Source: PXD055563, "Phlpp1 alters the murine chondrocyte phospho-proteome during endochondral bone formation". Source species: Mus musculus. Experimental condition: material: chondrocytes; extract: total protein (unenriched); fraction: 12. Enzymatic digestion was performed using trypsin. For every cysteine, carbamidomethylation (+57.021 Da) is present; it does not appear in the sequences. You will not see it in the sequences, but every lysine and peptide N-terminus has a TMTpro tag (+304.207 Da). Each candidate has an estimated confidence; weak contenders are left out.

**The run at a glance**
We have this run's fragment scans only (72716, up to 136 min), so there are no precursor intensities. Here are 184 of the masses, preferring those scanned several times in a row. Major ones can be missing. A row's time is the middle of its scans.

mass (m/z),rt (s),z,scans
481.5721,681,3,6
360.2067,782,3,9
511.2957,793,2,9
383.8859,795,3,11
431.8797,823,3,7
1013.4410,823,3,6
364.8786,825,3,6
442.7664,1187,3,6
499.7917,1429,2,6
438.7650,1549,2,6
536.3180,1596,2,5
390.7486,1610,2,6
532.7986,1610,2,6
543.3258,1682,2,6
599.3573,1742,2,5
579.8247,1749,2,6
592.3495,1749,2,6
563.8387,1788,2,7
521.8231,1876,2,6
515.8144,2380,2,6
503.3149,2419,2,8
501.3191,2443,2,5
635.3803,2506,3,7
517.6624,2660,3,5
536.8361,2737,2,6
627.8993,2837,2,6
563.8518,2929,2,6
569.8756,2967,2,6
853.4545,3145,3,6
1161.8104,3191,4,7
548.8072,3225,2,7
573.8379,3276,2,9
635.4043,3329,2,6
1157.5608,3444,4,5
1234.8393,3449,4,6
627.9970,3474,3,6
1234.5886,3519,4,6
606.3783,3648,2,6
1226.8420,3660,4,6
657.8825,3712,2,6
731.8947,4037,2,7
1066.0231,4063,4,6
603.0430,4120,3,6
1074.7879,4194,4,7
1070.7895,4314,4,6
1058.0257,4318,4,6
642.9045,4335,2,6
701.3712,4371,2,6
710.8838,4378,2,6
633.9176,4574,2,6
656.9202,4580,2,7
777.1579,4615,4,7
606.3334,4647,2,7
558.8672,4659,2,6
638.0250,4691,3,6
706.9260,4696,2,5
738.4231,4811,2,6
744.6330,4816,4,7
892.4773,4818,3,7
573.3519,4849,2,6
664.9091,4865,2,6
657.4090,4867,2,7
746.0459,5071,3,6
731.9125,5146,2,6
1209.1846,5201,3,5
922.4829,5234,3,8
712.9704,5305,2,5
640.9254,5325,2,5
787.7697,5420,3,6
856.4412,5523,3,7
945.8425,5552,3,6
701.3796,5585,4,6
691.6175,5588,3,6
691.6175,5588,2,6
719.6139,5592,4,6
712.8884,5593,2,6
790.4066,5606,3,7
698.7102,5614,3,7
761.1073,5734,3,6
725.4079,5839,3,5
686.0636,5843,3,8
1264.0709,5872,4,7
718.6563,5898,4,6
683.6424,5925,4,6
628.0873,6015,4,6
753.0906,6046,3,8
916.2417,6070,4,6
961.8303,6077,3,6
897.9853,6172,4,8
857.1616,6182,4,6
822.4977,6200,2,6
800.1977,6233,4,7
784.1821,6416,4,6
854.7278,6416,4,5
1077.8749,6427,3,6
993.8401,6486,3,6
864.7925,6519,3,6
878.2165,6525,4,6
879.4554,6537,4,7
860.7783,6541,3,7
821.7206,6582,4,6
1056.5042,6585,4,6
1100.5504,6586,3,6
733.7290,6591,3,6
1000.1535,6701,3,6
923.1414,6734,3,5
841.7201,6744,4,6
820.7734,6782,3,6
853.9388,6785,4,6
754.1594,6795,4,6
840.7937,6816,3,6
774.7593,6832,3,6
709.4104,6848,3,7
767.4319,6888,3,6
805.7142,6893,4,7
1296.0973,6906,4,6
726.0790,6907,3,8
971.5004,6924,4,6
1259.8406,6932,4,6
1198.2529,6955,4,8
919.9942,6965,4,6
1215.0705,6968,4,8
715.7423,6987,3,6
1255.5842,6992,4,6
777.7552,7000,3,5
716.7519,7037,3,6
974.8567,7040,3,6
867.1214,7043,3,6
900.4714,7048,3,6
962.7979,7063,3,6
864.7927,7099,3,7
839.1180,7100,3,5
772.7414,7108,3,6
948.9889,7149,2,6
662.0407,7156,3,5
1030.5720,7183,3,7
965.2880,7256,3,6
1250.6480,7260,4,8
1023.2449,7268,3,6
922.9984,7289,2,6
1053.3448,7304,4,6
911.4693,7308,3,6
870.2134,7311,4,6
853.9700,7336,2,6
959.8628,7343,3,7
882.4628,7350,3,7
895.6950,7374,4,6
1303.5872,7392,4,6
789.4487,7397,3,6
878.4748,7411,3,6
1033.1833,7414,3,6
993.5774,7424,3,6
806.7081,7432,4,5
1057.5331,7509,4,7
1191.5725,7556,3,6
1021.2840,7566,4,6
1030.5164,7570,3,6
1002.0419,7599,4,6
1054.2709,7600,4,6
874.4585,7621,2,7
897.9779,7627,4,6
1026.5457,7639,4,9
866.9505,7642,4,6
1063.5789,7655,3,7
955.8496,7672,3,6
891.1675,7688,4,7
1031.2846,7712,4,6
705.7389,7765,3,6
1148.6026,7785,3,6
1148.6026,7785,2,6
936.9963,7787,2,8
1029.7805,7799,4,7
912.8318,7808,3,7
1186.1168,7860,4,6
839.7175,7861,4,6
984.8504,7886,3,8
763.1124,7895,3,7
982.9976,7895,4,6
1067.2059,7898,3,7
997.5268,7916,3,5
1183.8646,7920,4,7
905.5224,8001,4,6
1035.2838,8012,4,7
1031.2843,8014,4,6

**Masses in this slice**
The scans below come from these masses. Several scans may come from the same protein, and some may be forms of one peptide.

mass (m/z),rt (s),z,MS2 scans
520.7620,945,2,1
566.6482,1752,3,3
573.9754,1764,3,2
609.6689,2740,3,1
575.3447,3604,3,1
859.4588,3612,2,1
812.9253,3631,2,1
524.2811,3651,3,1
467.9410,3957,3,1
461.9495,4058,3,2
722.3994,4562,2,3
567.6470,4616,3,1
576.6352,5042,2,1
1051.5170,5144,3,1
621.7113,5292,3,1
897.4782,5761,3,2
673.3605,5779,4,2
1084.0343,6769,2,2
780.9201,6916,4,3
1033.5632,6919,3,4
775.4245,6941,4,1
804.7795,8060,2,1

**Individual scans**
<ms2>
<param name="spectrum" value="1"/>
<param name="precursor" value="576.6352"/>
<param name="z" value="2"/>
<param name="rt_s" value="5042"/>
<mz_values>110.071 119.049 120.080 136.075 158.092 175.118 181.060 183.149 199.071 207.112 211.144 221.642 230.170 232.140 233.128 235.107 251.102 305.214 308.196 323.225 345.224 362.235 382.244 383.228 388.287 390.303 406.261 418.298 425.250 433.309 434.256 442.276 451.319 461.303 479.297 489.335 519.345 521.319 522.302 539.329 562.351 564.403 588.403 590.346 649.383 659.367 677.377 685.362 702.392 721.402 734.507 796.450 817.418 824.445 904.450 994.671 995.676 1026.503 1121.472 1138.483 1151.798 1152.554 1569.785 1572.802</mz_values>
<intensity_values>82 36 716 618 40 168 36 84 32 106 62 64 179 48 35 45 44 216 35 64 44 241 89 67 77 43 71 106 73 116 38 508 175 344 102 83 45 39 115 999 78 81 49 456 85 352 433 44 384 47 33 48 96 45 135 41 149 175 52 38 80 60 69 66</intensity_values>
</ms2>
Top hit: no confident match

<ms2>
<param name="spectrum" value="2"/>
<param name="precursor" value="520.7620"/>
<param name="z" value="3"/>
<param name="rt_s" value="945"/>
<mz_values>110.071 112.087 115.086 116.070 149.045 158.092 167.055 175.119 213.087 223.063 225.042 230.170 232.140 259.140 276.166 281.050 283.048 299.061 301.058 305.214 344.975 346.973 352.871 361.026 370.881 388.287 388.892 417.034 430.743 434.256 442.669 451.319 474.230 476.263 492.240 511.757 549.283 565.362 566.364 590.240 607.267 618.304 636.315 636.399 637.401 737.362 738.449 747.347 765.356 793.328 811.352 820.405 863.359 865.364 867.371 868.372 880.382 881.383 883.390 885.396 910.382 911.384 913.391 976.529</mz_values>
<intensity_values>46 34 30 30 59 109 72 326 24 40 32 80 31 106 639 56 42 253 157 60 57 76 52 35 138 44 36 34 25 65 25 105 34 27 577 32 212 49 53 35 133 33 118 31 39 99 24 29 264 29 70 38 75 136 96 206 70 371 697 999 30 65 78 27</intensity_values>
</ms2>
Top hit: none found

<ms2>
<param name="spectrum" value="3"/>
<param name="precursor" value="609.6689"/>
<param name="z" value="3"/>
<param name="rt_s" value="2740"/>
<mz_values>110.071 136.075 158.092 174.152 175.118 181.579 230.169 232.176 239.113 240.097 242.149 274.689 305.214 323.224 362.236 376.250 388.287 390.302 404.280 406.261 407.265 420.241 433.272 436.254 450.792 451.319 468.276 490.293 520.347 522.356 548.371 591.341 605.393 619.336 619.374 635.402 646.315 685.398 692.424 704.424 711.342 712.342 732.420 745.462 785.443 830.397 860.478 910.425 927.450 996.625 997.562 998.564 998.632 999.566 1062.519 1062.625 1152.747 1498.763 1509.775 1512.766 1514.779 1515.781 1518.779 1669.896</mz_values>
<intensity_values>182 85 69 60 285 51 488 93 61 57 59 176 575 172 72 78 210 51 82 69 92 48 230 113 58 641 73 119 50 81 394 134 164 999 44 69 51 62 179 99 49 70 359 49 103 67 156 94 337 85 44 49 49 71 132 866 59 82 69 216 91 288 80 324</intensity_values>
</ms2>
Top hit: QGELQQM(ox)SGPK (confidence 99%)
From: Ephexin-1 (Ngef, Q8CHT1)
Labelled peaks:
274.69 → y2^2
305.21 → whole tag
433.27 → b1
451.32 → y1
490.29 → b2
548.37 → y2
591.34 → a3
605.39 → y3
619.34 → b3
692.42 → y4
704.42 → a4
732.42 → b4
860.48 → b5

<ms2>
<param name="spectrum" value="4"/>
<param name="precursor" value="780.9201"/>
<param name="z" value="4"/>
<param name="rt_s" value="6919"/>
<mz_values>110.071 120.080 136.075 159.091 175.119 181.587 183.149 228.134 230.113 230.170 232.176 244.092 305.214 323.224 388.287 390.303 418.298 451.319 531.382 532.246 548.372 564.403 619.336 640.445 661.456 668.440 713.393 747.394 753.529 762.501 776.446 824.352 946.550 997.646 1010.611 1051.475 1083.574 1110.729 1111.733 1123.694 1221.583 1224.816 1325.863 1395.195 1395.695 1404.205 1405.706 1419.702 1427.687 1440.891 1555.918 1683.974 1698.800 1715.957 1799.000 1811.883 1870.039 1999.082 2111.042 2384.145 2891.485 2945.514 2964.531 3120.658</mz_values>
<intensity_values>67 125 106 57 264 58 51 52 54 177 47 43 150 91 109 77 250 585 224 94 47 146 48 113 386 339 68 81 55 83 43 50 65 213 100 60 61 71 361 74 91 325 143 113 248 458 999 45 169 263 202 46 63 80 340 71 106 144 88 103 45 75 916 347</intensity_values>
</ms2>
Top hit: KGSELWLGVDALGLNIYEQNDR with a sodium ion in place of a proton (+21.982 Da) (unlocalised) (confidence 90%)
From: Moesin (Msn, P26041)
Labelled peaks:
136.08 → Imm-Y
159.09 → Imm-W
175.12 → y1
305.21 → whole tag
532.25 → y4
824.35 → y6
1010.61 → b4
1051.48 → y8
1123.69 → b5
1221.58 → y10
1405.71 → y12
1698.80 → y15
1715.96 → b10
1811.88 → y16
2111.04 → y18
2384.15 → y21
3120.66 → precursor

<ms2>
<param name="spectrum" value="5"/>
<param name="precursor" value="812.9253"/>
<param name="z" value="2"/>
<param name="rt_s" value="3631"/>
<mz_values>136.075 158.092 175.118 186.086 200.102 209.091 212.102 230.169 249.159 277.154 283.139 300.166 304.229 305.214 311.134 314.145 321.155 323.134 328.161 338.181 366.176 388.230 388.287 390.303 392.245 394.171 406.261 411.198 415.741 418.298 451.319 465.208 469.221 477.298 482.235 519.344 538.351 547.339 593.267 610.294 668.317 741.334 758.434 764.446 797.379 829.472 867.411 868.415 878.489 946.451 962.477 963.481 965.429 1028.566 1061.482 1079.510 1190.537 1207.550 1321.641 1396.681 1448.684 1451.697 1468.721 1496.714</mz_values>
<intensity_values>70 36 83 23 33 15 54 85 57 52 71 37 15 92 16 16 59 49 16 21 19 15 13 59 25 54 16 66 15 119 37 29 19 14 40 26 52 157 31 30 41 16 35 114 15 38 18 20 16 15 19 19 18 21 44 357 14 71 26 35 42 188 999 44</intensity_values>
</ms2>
Top hit: LEPNAQAQMYR (confidence 99%)
From: AP-2 complex subunit alpha-1 (Ap2a1, P17426)
Labelled peaks:
136.08 → Imm-Y
158.09 → y1-17
175.12 → y1
283.14 → int(PNA)
305.21 → whole tag
314.15 → int(NAQ)
321.16 → y2-17
328.16 → int(QAQ)
338.18 → y2
390.30 → a1
411.20 → int(PNAQ)
418.30 → b1
469.22 → y3
482.24 → int(PNAQA)
519.34 → a2
547.34 → b2
610.29 → int(PNAQAQ)
668.32 → y5
758.43 → b4
829.47 → b5
867.41 → y7
1028.57 → b7
1061.48 → y9-17
1207.55 → y10

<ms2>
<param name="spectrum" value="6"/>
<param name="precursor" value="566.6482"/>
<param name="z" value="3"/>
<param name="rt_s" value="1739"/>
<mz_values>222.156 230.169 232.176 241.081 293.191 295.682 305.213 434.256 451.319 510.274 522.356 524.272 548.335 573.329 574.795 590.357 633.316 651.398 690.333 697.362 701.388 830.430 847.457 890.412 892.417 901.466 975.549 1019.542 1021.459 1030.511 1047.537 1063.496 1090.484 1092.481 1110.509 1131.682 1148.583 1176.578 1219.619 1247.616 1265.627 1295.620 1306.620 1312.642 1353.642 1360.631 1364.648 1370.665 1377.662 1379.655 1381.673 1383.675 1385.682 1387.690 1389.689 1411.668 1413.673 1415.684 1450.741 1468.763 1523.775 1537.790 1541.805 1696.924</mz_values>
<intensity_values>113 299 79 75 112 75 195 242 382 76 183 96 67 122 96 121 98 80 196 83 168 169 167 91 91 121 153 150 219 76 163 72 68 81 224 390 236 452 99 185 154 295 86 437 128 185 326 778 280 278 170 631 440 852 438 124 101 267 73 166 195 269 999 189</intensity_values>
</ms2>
Top hit: ERQEAEEAK (confidence 99%)
From: Moesin (Msn, P26041)
Labelled peaks:
295.68 → b2^2
305.21 → whole tag
434.26 → b1
451.32 → y1
522.36 → y2
524.27 → b6^2
573.33 → b2-17
590.36 → b2
651.40 → y3
701.39 → b3-17
830.43 → b4-17
847.46 → b4
901.47 → b5-17
1019.54 → a6
1030.51 → b6-17
1047.54 → b6
1148.58 → a7
1176.58 → b7
1219.62 → a8
1247.62 → b8

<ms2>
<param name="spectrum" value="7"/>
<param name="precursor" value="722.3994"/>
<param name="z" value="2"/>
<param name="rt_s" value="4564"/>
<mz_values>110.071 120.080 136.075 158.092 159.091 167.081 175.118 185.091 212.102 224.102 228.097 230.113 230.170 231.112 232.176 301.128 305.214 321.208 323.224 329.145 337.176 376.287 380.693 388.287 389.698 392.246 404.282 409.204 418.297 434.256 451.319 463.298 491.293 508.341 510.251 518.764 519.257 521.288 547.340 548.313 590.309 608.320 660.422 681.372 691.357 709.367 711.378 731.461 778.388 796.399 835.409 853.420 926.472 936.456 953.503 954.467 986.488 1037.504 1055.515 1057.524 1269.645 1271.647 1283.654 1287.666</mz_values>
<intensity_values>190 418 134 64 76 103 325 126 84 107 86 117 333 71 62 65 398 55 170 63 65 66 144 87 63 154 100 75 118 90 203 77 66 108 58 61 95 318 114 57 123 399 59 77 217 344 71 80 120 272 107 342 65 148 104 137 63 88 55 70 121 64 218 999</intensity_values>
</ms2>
Top hit: WGYSSTAIVR (confidence 90%)
From: Lysosomal alpha-glucosidase (Gaa, P70699)
Labelled peaks:
136.08 → Imm-Y
158.09 → y1-17
159.09 → Imm-W
175.12 → y1
305.21 → whole tag
463.30 → a1
491.29 → b1
548.31 → b2
711.38 → b3
953.50 → y9
986.49 → b6
1057.52 → b7

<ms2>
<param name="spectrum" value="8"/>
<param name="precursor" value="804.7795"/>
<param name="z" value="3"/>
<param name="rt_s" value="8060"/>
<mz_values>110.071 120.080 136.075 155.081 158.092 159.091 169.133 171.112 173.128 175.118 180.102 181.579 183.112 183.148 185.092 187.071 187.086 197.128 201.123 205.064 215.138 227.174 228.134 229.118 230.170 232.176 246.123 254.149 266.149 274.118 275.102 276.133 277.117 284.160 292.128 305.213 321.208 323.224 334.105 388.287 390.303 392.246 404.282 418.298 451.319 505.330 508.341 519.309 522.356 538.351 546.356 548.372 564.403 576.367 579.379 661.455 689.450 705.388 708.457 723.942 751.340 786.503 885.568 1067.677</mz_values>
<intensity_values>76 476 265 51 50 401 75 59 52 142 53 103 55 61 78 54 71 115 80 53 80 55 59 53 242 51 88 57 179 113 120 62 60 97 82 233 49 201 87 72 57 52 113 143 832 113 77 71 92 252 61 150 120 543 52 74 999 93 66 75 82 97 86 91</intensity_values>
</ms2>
Top hit: SLAIPVSLLM(ox)GELFQISWS via the M+1 peak (confidence 85%)
From: Lysosomal alpha-glucosidase (Gaa, P70699)
Labelled peaks:
120.08 → Imm-F
159.09 → Imm-W
266.15 → int(PVS-18)
274.12 → y2-18
284.16 → int(PVS)
292.13 → y2
305.21 → whole tag
334.11 → int(M(ox)GE)
392.25 → b1
505.33 → b2
548.37 → a3
576.37 → b3
661.46 → a4
689.45 → b4
786.50 → b5
885.57 → b6
1067.68 → b8-18

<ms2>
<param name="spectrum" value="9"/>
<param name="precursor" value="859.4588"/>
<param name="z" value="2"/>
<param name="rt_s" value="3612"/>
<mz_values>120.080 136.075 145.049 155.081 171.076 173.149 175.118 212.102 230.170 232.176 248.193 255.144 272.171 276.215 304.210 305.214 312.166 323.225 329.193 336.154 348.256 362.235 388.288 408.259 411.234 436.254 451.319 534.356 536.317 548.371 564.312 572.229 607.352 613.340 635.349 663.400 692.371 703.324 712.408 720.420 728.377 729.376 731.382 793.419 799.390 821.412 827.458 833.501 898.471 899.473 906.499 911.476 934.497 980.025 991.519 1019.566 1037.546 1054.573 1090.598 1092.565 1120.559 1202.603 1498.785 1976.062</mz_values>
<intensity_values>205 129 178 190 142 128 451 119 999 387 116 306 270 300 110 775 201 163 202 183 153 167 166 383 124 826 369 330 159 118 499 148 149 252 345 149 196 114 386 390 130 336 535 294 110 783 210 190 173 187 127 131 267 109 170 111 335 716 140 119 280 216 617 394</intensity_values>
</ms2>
Top hit: MQAGEIGEM(ox)K (confidence 99%)
From: Y-box-binding protein 3 (Ybx3, Q9JKB3)
Labelled peaks:
305.21 → whole tag
408.26 → a1
436.25 → b1
451.32 → y1
534.36 → y2-64
536.32 → a2
564.31 → b2
607.35 → a3
635.35 → b3
663.40 → y3-64
692.37 → b4
720.42 → y4-64
793.42 → a5
821.41 → b5
827.46 → precursor-64^2
833.50 → y5-64
906.50 → a6
934.50 → b6
991.52 → b7
1019.57 → y7-64
1090.60 → y8-64
1092.57 → a8
1120.56 → b8

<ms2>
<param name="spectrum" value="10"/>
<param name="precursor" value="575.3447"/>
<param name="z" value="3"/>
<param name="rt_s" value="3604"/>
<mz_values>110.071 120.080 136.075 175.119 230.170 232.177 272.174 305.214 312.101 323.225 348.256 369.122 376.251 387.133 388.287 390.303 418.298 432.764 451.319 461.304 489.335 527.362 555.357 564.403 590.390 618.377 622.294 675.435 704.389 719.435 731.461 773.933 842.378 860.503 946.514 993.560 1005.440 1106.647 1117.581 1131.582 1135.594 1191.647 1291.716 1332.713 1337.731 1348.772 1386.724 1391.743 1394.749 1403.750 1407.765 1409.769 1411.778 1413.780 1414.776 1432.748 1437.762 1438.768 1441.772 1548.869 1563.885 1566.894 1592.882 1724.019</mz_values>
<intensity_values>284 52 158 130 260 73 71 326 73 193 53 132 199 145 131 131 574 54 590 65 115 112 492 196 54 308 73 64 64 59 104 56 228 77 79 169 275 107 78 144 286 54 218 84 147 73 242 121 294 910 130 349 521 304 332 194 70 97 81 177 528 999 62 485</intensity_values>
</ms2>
Top hit: ALELEQERK (confidence 90%)
From: Moesin (Msn, P26041)
Labelled peaks:
305.21 → whole tag
348.26 → a1
376.25 → b1
432.76 → y4^2
451.32 → y1
489.34 → b2
618.38 → b3
719.44 → y3-17
731.46 → b4
860.50 → b5
993.56 → y5
1106.65 → y6
1348.77 → y8
1724.02 → precursor

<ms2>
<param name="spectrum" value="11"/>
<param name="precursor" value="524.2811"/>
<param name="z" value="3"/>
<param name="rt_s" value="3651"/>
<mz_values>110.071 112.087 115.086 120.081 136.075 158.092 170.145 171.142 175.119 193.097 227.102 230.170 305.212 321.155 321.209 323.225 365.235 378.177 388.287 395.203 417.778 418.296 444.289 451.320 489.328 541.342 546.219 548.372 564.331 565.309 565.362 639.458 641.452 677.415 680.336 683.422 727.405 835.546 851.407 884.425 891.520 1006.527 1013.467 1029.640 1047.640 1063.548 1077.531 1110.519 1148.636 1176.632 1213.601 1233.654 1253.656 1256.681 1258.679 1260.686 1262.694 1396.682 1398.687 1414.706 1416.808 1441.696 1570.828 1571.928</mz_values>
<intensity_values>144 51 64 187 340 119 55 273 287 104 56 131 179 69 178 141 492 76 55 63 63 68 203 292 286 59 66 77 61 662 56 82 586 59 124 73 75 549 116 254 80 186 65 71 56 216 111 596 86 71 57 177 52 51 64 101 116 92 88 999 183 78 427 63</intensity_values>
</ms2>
Top hit: RPEGFDGLGYR (confidence 99%)
From: Mitochondrial outer membrane protein SLC25A46 (Slc25a46, Q9CQS4)
Labelled peaks:
112.09 → Imm-R-17
120.08 → Imm-F
136.08 → Imm-Y
158.09 → y1-17
175.12 → y1
305.21 → whole tag
321.16 → y2-17
378.18 → y3-17
395.20 → y3
541.34 → b2-17
546.22 → int(PEGFD)
565.31 → y5
680.34 → y6
727.41 → b4-17
884.43 → y8
1006.53 → b6
1013.47 → y9
1063.55 → b7
1110.52 → y10
1148.64 → a8
1176.63 → b8
1233.65 → b9
1570.83 → precursor

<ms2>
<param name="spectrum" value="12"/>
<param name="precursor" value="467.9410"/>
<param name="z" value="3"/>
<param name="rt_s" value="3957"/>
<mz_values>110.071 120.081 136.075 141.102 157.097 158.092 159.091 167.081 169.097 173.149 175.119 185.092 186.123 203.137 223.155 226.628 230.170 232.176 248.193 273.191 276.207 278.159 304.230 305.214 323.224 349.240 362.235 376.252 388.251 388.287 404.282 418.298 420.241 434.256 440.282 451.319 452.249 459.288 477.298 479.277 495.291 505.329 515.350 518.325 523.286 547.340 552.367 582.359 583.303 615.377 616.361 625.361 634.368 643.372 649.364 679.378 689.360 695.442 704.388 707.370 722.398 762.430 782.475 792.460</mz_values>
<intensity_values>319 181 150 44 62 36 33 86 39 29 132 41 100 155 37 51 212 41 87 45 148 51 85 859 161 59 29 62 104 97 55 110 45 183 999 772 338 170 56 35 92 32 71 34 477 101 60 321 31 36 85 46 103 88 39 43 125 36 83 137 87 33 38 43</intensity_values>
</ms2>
Top hit: M(ox)APSIMK (confidence 99%)
From: Syntenin-1 (Sdcbp, O08992)
Labelled peaks:
305.21 → whole tag
451.32 → y1
452.25 → b1
459.29 → b2-64
495.29 → a2
523.29 → b2
582.36 → y2
643.37 → b4-64
679.38 → a4
689.36 → b4-18
695.44 → y3
707.37 → b4
782.48 → y4

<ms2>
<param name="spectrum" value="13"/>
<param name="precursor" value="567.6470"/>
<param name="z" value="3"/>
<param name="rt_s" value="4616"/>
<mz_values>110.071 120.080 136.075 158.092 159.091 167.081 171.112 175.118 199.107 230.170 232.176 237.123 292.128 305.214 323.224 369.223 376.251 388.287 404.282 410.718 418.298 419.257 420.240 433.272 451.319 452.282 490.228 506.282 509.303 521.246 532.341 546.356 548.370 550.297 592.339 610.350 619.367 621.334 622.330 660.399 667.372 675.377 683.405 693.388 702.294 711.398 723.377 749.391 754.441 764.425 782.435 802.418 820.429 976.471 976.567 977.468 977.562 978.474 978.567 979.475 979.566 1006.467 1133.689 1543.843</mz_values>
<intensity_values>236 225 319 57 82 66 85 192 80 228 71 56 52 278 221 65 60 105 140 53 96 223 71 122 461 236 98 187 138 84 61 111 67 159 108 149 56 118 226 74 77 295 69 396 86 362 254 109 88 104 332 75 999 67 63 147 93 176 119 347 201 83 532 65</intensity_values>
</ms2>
Top hit: FGTTAVPTYQVGR (confidence 99%)
From: Pseudouridylate synthase 7 homolog (Pus7, Q91VU7)
Labelled peaks:
120.08 → Imm-F
136.08 → Imm-Y
158.09 → y1-17
171.11 → int(AV)
175.12 → y1
199.11 → int(PT)
292.13 → int(YQ)
305.21 → whole tag
410.72 → y7^2
452.28 → b1
490.23 → int(PTYQ)
509.30 → b2
592.34 → b3-18
610.35 → b3
622.33 → y5
683.41 → a4
693.39 → b4-18
711.40 → b4
723.38 → y6
754.44 → a5
764.43 → b5-18
782.44 → b5
802.42 → y7-18
820.43 → y7

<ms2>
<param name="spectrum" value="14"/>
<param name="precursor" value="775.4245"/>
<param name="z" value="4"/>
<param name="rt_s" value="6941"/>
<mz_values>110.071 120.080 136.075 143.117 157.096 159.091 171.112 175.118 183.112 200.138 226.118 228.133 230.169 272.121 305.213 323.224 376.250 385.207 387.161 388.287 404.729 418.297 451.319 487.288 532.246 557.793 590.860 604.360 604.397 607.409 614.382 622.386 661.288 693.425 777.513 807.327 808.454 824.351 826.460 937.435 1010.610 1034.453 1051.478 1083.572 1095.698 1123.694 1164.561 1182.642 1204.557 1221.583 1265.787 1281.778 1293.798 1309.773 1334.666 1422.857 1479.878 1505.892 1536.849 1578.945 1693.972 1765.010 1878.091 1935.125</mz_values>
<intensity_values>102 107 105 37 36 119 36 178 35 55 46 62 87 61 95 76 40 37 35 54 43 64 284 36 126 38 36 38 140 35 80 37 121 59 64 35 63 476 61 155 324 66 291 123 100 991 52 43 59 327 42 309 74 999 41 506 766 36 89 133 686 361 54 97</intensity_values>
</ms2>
Compared with scan 4, the neutral mass is about 21.98 Da lighter. Shared peaks include scan 4's b4, b5, y1, y4, y6, y8 and y10. Shifted by that mass: scan 4's b10 to 1693.97.
Top hit: KGSELWLGVDALGLNIYEQNDR (confidence 99%)
From: Moesin (Msn, P26041)
Labelled peaks:
136.08 → Imm-Y
143.12 → int(LG-28)
157.10 → int(GV)
159.09 → Imm-W
171.11 → int(LG)
175.12 → y1
200.14 → int(LN-28)
228.13 → int(LN)
272.12 → int(GVD)
305.21 → whole tag
385.21 → int(LGVD)
387.16 → y3-17
532.25 → y4
661.29 → y5
777.51 → b2-17
807.33 → y6-17
824.35 → y6
937.44 → y7
1010.61 → b4
1034.45 → y8-17
1051.48 → y8
1095.70 → a5
1123.69 → b5
1164.56 → y9
1204.56 → y10-17
1221.58 → y10
1281.78 → a6
1309.77 → b6
1334.67 → y11
1422.86 → b7
1479.88 → b8
1578.95 → b9
1693.97 → b10
1765.01 → b11
1878.09 → b12
1935.13 → b13

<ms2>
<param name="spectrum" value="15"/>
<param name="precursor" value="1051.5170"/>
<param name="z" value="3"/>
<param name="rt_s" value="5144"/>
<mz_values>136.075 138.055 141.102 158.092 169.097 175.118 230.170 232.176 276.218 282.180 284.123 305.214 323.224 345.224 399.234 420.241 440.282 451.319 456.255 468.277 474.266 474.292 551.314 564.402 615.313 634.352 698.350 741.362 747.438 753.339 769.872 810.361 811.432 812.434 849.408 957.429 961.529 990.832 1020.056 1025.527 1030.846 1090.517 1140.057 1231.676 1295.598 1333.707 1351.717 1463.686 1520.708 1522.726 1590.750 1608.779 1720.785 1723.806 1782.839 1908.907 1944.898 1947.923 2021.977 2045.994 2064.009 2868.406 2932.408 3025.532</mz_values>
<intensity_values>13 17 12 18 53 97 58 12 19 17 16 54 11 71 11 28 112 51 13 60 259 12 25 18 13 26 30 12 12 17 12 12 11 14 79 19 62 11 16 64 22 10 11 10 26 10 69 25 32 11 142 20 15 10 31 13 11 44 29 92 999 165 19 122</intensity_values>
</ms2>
Top hit: YM(ox)M(ox)IVDPAISSAGPAGSYRPYDEGLR (confidence 90%)
From: Lysosomal alpha-glucosidase (Gaa, P70699)
Labelled peaks:
136.08 → Imm-Y
141.10 → int(PA-28)
158.09 → y1-17
169.10 → int(PA)
175.12 → y1
282.18 → int(PAI)
284.12 → int(DPA)
305.21 → whole tag
345.22 → y3
440.28 → a1
456.26 → y4-18
468.28 → b1
474.27 → y4
551.31 → b2-64
615.31 → b2
698.35 → b3-64
811.43 → b4-64
849.41 → y7
1025.53 → b6-64
1295.60 → y11-17
1463.69 → y13-17
1520.71 → y14-17
1590.75 → y15-18
1608.78 → y15
1782.84 → y17
2045.99 → y20-18
2064.01 → y20

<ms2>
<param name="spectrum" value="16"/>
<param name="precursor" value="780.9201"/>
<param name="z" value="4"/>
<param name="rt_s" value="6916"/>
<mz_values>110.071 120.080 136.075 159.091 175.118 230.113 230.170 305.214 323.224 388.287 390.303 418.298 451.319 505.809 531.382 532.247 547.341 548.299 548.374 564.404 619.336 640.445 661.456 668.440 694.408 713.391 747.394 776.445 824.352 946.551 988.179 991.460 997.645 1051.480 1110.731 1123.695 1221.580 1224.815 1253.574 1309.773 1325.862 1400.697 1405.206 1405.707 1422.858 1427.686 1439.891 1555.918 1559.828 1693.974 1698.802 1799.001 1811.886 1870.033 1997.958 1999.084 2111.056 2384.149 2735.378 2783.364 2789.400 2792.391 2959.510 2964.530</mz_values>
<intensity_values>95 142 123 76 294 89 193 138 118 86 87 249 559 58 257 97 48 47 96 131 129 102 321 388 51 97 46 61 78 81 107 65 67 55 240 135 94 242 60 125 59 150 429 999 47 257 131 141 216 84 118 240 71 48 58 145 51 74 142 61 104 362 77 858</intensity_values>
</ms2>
The same precursor as scan 4 and at about the same time. Shared peaks include that scan's y6, y8, y10, y12, y15, y16, y18 and y21.
Top hit: KGSELWLGVDALGLNIYEQNDR with a sodium ion in place of a proton (+21.982 Da) (unlocalised) (confidence 90%)
From: Moesin (Msn, P26041)
Labelled peaks:
136.08 → Imm-Y
159.09 → Imm-W
175.12 → y1
305.21 → whole tag
505.81 → b4^2
532.25 → y4
824.35 → y6
1051.48 → y8
1123.70 → b5
1221.58 → y10
1309.77 → b6
1405.71 → y12
1422.86 → b7
1698.80 → y15
1811.89 → y16
1997.96 → y17
2111.06 → y18
2384.15 → y21

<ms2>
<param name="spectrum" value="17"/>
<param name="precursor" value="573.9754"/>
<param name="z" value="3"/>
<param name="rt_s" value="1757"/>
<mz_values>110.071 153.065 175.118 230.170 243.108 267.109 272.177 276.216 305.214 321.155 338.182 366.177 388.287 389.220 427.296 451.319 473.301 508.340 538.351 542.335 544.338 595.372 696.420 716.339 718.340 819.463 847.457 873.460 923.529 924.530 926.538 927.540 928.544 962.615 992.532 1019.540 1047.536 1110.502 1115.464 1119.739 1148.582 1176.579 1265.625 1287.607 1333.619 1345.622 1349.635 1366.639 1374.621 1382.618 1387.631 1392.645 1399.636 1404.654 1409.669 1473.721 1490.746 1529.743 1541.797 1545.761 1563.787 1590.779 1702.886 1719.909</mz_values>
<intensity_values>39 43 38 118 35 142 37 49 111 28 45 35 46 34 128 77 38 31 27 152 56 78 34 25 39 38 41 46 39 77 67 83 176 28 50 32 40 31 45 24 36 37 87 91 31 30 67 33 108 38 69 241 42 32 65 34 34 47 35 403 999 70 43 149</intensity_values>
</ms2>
Top hit: not identified

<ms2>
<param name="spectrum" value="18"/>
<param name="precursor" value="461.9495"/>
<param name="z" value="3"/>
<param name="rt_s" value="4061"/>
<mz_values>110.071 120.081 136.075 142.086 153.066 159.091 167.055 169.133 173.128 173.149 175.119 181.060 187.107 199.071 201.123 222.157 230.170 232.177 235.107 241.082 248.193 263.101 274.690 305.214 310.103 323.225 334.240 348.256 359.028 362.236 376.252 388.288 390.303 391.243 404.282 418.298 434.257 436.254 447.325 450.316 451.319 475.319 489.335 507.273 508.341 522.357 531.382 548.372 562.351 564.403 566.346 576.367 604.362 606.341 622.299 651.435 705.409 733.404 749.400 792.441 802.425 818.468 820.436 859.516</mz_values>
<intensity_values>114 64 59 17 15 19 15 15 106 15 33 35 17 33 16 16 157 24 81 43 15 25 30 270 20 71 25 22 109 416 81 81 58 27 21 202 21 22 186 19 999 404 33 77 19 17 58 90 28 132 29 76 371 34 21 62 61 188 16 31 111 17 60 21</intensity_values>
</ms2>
Top hit: GIEESLK (confidence 98%)
From: Hydroxyacyl-coenzyme A dehydrogenase, mitochondrial (Hadh, Q61425)
Labelled peaks:
173.13 → int(SL-28)
201.12 → int(SL)
305.21 → whole tag
334.24 → a1
362.24 → b1
447.33 → a2
451.32 → y1
475.32 → b2
564.40 → y2
576.37 → a3
604.36 → b3
651.44 → y3
705.41 → a4
733.40 → b4
792.44 → a5
802.43 → b5-18
820.44 → b5

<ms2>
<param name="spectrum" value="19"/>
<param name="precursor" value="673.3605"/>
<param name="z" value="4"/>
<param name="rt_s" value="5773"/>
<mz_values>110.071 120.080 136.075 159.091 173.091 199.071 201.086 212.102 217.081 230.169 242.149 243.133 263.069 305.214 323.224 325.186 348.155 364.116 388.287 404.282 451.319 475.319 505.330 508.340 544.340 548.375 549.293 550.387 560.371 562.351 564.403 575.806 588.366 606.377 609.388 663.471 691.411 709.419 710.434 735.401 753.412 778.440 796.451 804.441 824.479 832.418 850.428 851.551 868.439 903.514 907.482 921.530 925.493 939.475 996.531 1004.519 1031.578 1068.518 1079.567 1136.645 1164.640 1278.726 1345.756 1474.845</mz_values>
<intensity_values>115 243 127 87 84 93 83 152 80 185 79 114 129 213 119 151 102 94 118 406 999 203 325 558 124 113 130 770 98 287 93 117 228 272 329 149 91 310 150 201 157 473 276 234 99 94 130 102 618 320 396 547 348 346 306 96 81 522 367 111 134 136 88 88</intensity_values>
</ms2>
Top hit: VTTM(ox)DAELEFAIQPNTTGK (confidence 99%)
From: Moesin (Msn, P26041) (or a close relative)
Labelled peaks:
120.08 → Imm-F
173.09 → int(AE-28)
201.09 → int(AE)
212.10 → int(PN)
242.15 → int(IQ)
243.13 → int(EL)
263.07 → int(M(ox)D)
305.21 → whole tag
348.16 → int(EFA)
364.12 → int(TM(ox)D)
404.28 → b1
451.32 → y1
505.33 → b2
508.34 → y2
588.37 → b3-18
606.38 → b3
609.39 → y3
710.43 → y4
735.40 → b4-18
753.41 → b4
804.44 → b5-64
824.48 → y5
850.43 → b5-18
868.44 → b5
903.51 → y6-18
921.53 → y6
939.48 → b6
1004.52 → b7-64
1031.58 → y7-18
1068.52 → b7
Probable second peptide in the scan: GLSFSEATASTLVK (3+), giving b2 475.32, y2 550.39, b3 562.35, y3 663.47, b4 709.42, b5 796.45, y5 851.55, b6 925.49, b7 996.53

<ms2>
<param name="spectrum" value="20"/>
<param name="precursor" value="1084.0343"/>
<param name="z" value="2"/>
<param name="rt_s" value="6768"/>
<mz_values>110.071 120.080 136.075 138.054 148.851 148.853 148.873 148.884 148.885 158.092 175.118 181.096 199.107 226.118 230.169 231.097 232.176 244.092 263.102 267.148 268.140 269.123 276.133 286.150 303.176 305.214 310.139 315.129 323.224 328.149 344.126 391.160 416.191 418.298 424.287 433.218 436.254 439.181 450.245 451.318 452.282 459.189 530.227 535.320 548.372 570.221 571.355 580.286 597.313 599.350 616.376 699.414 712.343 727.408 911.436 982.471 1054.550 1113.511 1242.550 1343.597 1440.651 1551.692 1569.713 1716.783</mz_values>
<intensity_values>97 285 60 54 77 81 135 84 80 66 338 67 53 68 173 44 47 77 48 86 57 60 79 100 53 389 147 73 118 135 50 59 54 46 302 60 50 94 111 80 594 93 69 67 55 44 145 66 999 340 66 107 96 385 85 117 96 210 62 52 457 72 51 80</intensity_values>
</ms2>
Top hit: FFQPTEMAAQDFFQR (confidence 99%)
From: AP-2 complex subunit alpha-1 (Ap2a1, P17426)
Labelled peaks:
120.08 → Imm-F
158.09 → y1-17
175.12 → y1
181.10 → int(PT-18)
199.11 → int(PT)
226.12 → int(QP)
231.10 → int(TE)
244.09 → int(QD)
263.10 → int(DF)
276.13 → int(FQ)
286.15 → y2-17
303.18 → y2
305.21 → whole tag
310.14 → int(PTE-18)
315.13 → int(AQD)
328.15 → int(PTE)
391.16 → int(QDF)
424.29 → a1
433.22 → y3-17
450.25 → y3
452.28 → b1
459.19 → int(PTEM)
530.23 → int(PTEMA)
571.36 → a2
580.29 → y4-17
597.31 → y4
599.35 → b2
699.41 → a3
712.34 → y5
727.41 → b3
911.44 → y7
982.47 → y8
1054.55 → b6
1113.51 → y9
1242.55 → y10
1343.60 → y11
1440.65 → y12
1551.69 → y13-17

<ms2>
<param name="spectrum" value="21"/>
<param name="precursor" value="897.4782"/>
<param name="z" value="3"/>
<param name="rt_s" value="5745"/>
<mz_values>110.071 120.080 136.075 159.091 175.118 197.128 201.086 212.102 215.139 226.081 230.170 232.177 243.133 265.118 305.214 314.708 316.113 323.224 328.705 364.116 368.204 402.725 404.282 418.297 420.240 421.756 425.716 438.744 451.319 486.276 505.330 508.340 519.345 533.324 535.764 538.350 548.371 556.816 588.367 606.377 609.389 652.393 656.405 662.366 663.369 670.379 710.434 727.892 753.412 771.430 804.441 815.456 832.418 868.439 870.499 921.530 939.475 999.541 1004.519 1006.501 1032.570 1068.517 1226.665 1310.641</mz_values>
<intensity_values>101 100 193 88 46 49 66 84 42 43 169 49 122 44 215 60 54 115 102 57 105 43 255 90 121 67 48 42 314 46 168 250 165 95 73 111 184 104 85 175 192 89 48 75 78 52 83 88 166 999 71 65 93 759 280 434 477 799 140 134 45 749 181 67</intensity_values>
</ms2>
The same neutral mass as scan 19, at another charge and at about the same time. Shared peaks include scan 19's b5, b6, b7, y1, y2, y3, y4 and y6.
Top hit: VTTM(ox)DAELEFAIQPNTTGK (confidence 99%)
From: Moesin (Msn, P26041) (or a close relative)
Labelled peaks:
120.08 → Imm-F
201.09 → int(AE)
212.10 → int(PN)
215.14 → int(EL-28)
243.13 → int(EL)
305.21 → whole tag
316.11 → int(DAE)
364.12 → int(TM(ox)D)
404.28 → b1
451.32 → y1
505.33 → b2
508.34 → y2
588.37 → b3-18
606.38 → b3
609.39 → y3
710.43 → y4
753.41 → b4
804.44 → b5-64
868.44 → b5
921.53 → y6
939.48 → b6
1004.52 → b7-64
1032.57 → y7-17
1068.52 → b7
1310.64 → b9
Probable second peptide in the scan: LTHDVELNLDYEMYNSK (3+), giving b2 519.35, y2 538.35, y3 652.39, b3 656.41, b4 771.43, y4 815.46, b5 870.50, b6 999.54, b8 1226.67

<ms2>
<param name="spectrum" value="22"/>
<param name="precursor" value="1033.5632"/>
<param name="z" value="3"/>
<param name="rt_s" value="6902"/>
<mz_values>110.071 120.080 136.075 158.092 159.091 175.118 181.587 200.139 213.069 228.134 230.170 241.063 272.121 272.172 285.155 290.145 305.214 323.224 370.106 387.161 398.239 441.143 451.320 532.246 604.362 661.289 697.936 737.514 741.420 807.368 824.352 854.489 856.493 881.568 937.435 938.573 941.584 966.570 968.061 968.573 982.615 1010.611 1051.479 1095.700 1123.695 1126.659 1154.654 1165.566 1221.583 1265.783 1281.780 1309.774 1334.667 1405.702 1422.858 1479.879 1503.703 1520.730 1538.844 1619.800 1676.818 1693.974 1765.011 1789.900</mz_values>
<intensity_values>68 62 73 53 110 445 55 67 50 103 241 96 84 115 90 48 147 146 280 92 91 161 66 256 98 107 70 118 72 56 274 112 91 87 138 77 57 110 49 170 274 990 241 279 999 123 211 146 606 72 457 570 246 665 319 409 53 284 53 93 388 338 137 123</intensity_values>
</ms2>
Same neutral mass as scan 14, in a different charge state. The peaks in common include scan 14's y1, y4, y5, y6, y7, y8, y10 and y11.
Top hit: KGSELWLGVDALGLNIYEQNDR (confidence 99%)
From: Moesin (Msn, P26041)
Labelled peaks:
136.08 → Imm-Y
158.09 → y1-17
159.09 → Imm-W
175.12 → y1
200.14 → int(LN-28)
228.13 → int(LN)
285.16 → int(GLN)
290.15 → y2
305.21 → whole tag
387.16 → y3-17
398.24 → int(LGLN)
532.25 → y4
661.29 → y5
737.51 → b1
824.35 → y6
881.57 → b3
937.44 → y7
968.06 → b13^2
982.62 → a4
1010.61 → b4
1051.48 → y8
1095.70 → a5
1123.70 → b5
1221.58 → y10
1281.78 → a6
1309.77 → b6
1334.67 → y11
1405.70 → y12
1422.86 → b7
1479.88 → b8
1503.70 → y13-17
1520.73 → y13
1619.80 → y14
1676.82 → y15
1693.97 → b10
1765.01 → b11
1789.90 → y16

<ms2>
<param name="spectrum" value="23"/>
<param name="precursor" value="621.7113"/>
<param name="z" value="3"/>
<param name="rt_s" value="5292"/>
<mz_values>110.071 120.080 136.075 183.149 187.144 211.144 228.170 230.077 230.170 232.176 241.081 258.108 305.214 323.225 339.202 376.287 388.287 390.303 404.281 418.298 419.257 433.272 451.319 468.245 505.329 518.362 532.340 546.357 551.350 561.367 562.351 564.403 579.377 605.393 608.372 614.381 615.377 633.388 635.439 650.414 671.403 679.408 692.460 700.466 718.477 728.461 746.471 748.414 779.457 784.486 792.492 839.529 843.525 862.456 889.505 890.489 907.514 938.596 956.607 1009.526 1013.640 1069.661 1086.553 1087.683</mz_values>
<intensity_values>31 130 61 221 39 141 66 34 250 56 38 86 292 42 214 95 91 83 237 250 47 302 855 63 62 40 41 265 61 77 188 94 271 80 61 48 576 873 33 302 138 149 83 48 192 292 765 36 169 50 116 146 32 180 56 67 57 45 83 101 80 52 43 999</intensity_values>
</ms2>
Top hit: QLSLPLQEAQK (confidence 99%)
From: AP-2 complex subunit alpha-1 (Ap2a1, P17426)
Labelled peaks:
183.15 → int(LP-28)
211.14 → int(LP)
258.11 → int(QE)
305.21 → whole tag
339.20 → int(PLQ)
433.27 → b1
451.32 → y1
468.25 → int(PLQE)
518.36 → a2
546.36 → b2
561.37 → y2-18
562.35 → y2-17
579.38 → y2
605.39 → a3
615.38 → b3-18
633.39 → b3
650.41 → y3
718.48 → a4
728.46 → b4-18
746.47 → b4
779.46 → y4
843.53 → b5
889.51 → y5-18
890.49 → y5-17
907.51 → y5
938.60 → b6-18
956.61 → b6

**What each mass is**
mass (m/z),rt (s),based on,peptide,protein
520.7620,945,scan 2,not assigned,-
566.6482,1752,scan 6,ERQEAEEAK,Msn
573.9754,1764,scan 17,not assigned,-
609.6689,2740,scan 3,QGELQQM(ox)SGPK,Ngef
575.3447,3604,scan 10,ALELEQERK,Msn
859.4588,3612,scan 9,MQAGEIGEM(ox)K,Ybx3
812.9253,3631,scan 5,LEPNAQAQMYR,Ap2a1
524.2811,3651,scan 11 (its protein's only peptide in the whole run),RPEGFDGLGYR,Slc25a46 (rests on one peptide)
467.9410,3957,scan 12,M(ox)APSIMK,Sdcbp
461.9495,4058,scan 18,GIEESLK,Hadh
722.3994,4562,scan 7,WGYSSTAIVR,Gaa
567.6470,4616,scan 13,FGTTAVPTYQVGR,Pus7
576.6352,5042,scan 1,not assigned,-
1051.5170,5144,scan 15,YM(ox)M(ox)IVDPAISSAGPAGSYRPYDEGLR,Gaa
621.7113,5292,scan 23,QLSLPLQEAQK,Ap2a1
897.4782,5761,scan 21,VTTM(ox)DAELEFAIQPNTTGK,Msn (or a close relative)
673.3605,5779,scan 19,VTTM(ox)DAELEFAIQPNTTGK,Msn (or a close relative)
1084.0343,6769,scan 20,FFQPTEMAAQDFFQR,Ap2a1
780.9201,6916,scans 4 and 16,"KGSELWLGVDALGLNIYEQNDR plus a sodium ion in place of a proton (+21.982 Da), site not determined",Msn
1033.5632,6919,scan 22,KGSELWLGVDALGLNIYEQNDR,Msn
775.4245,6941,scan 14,KGSELWLGVDALGLNIYEQNDR,Msn
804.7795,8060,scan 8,SLAIPVSLLM(ox)GELFQISWS via the M+1 peak,Gaa

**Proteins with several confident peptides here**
- Scans 4, 6, 10, 14, 16, 19, 21 and 22: 4 peptides of Moesin (Msn, P26041). These scans cover residues 9-27, 212-233, 372-380 and 392-400 of its 577 residues. 1 of the peptides could also come from a close relative.
- Scans 5, 20 and 23: 3 peptides of AP-2 complex subunit alpha-1 (Ap2a1, P17426). These scans cover residues 864-878, 881-891 and 945-955 of its 977 residues.
- Scans 7, 8 and 15: 3 peptides of Lysosomal alpha-glucosidase (Gaa, P70699). These scans cover residues 376-385, 438-463 and 935-953 of its 953 residues.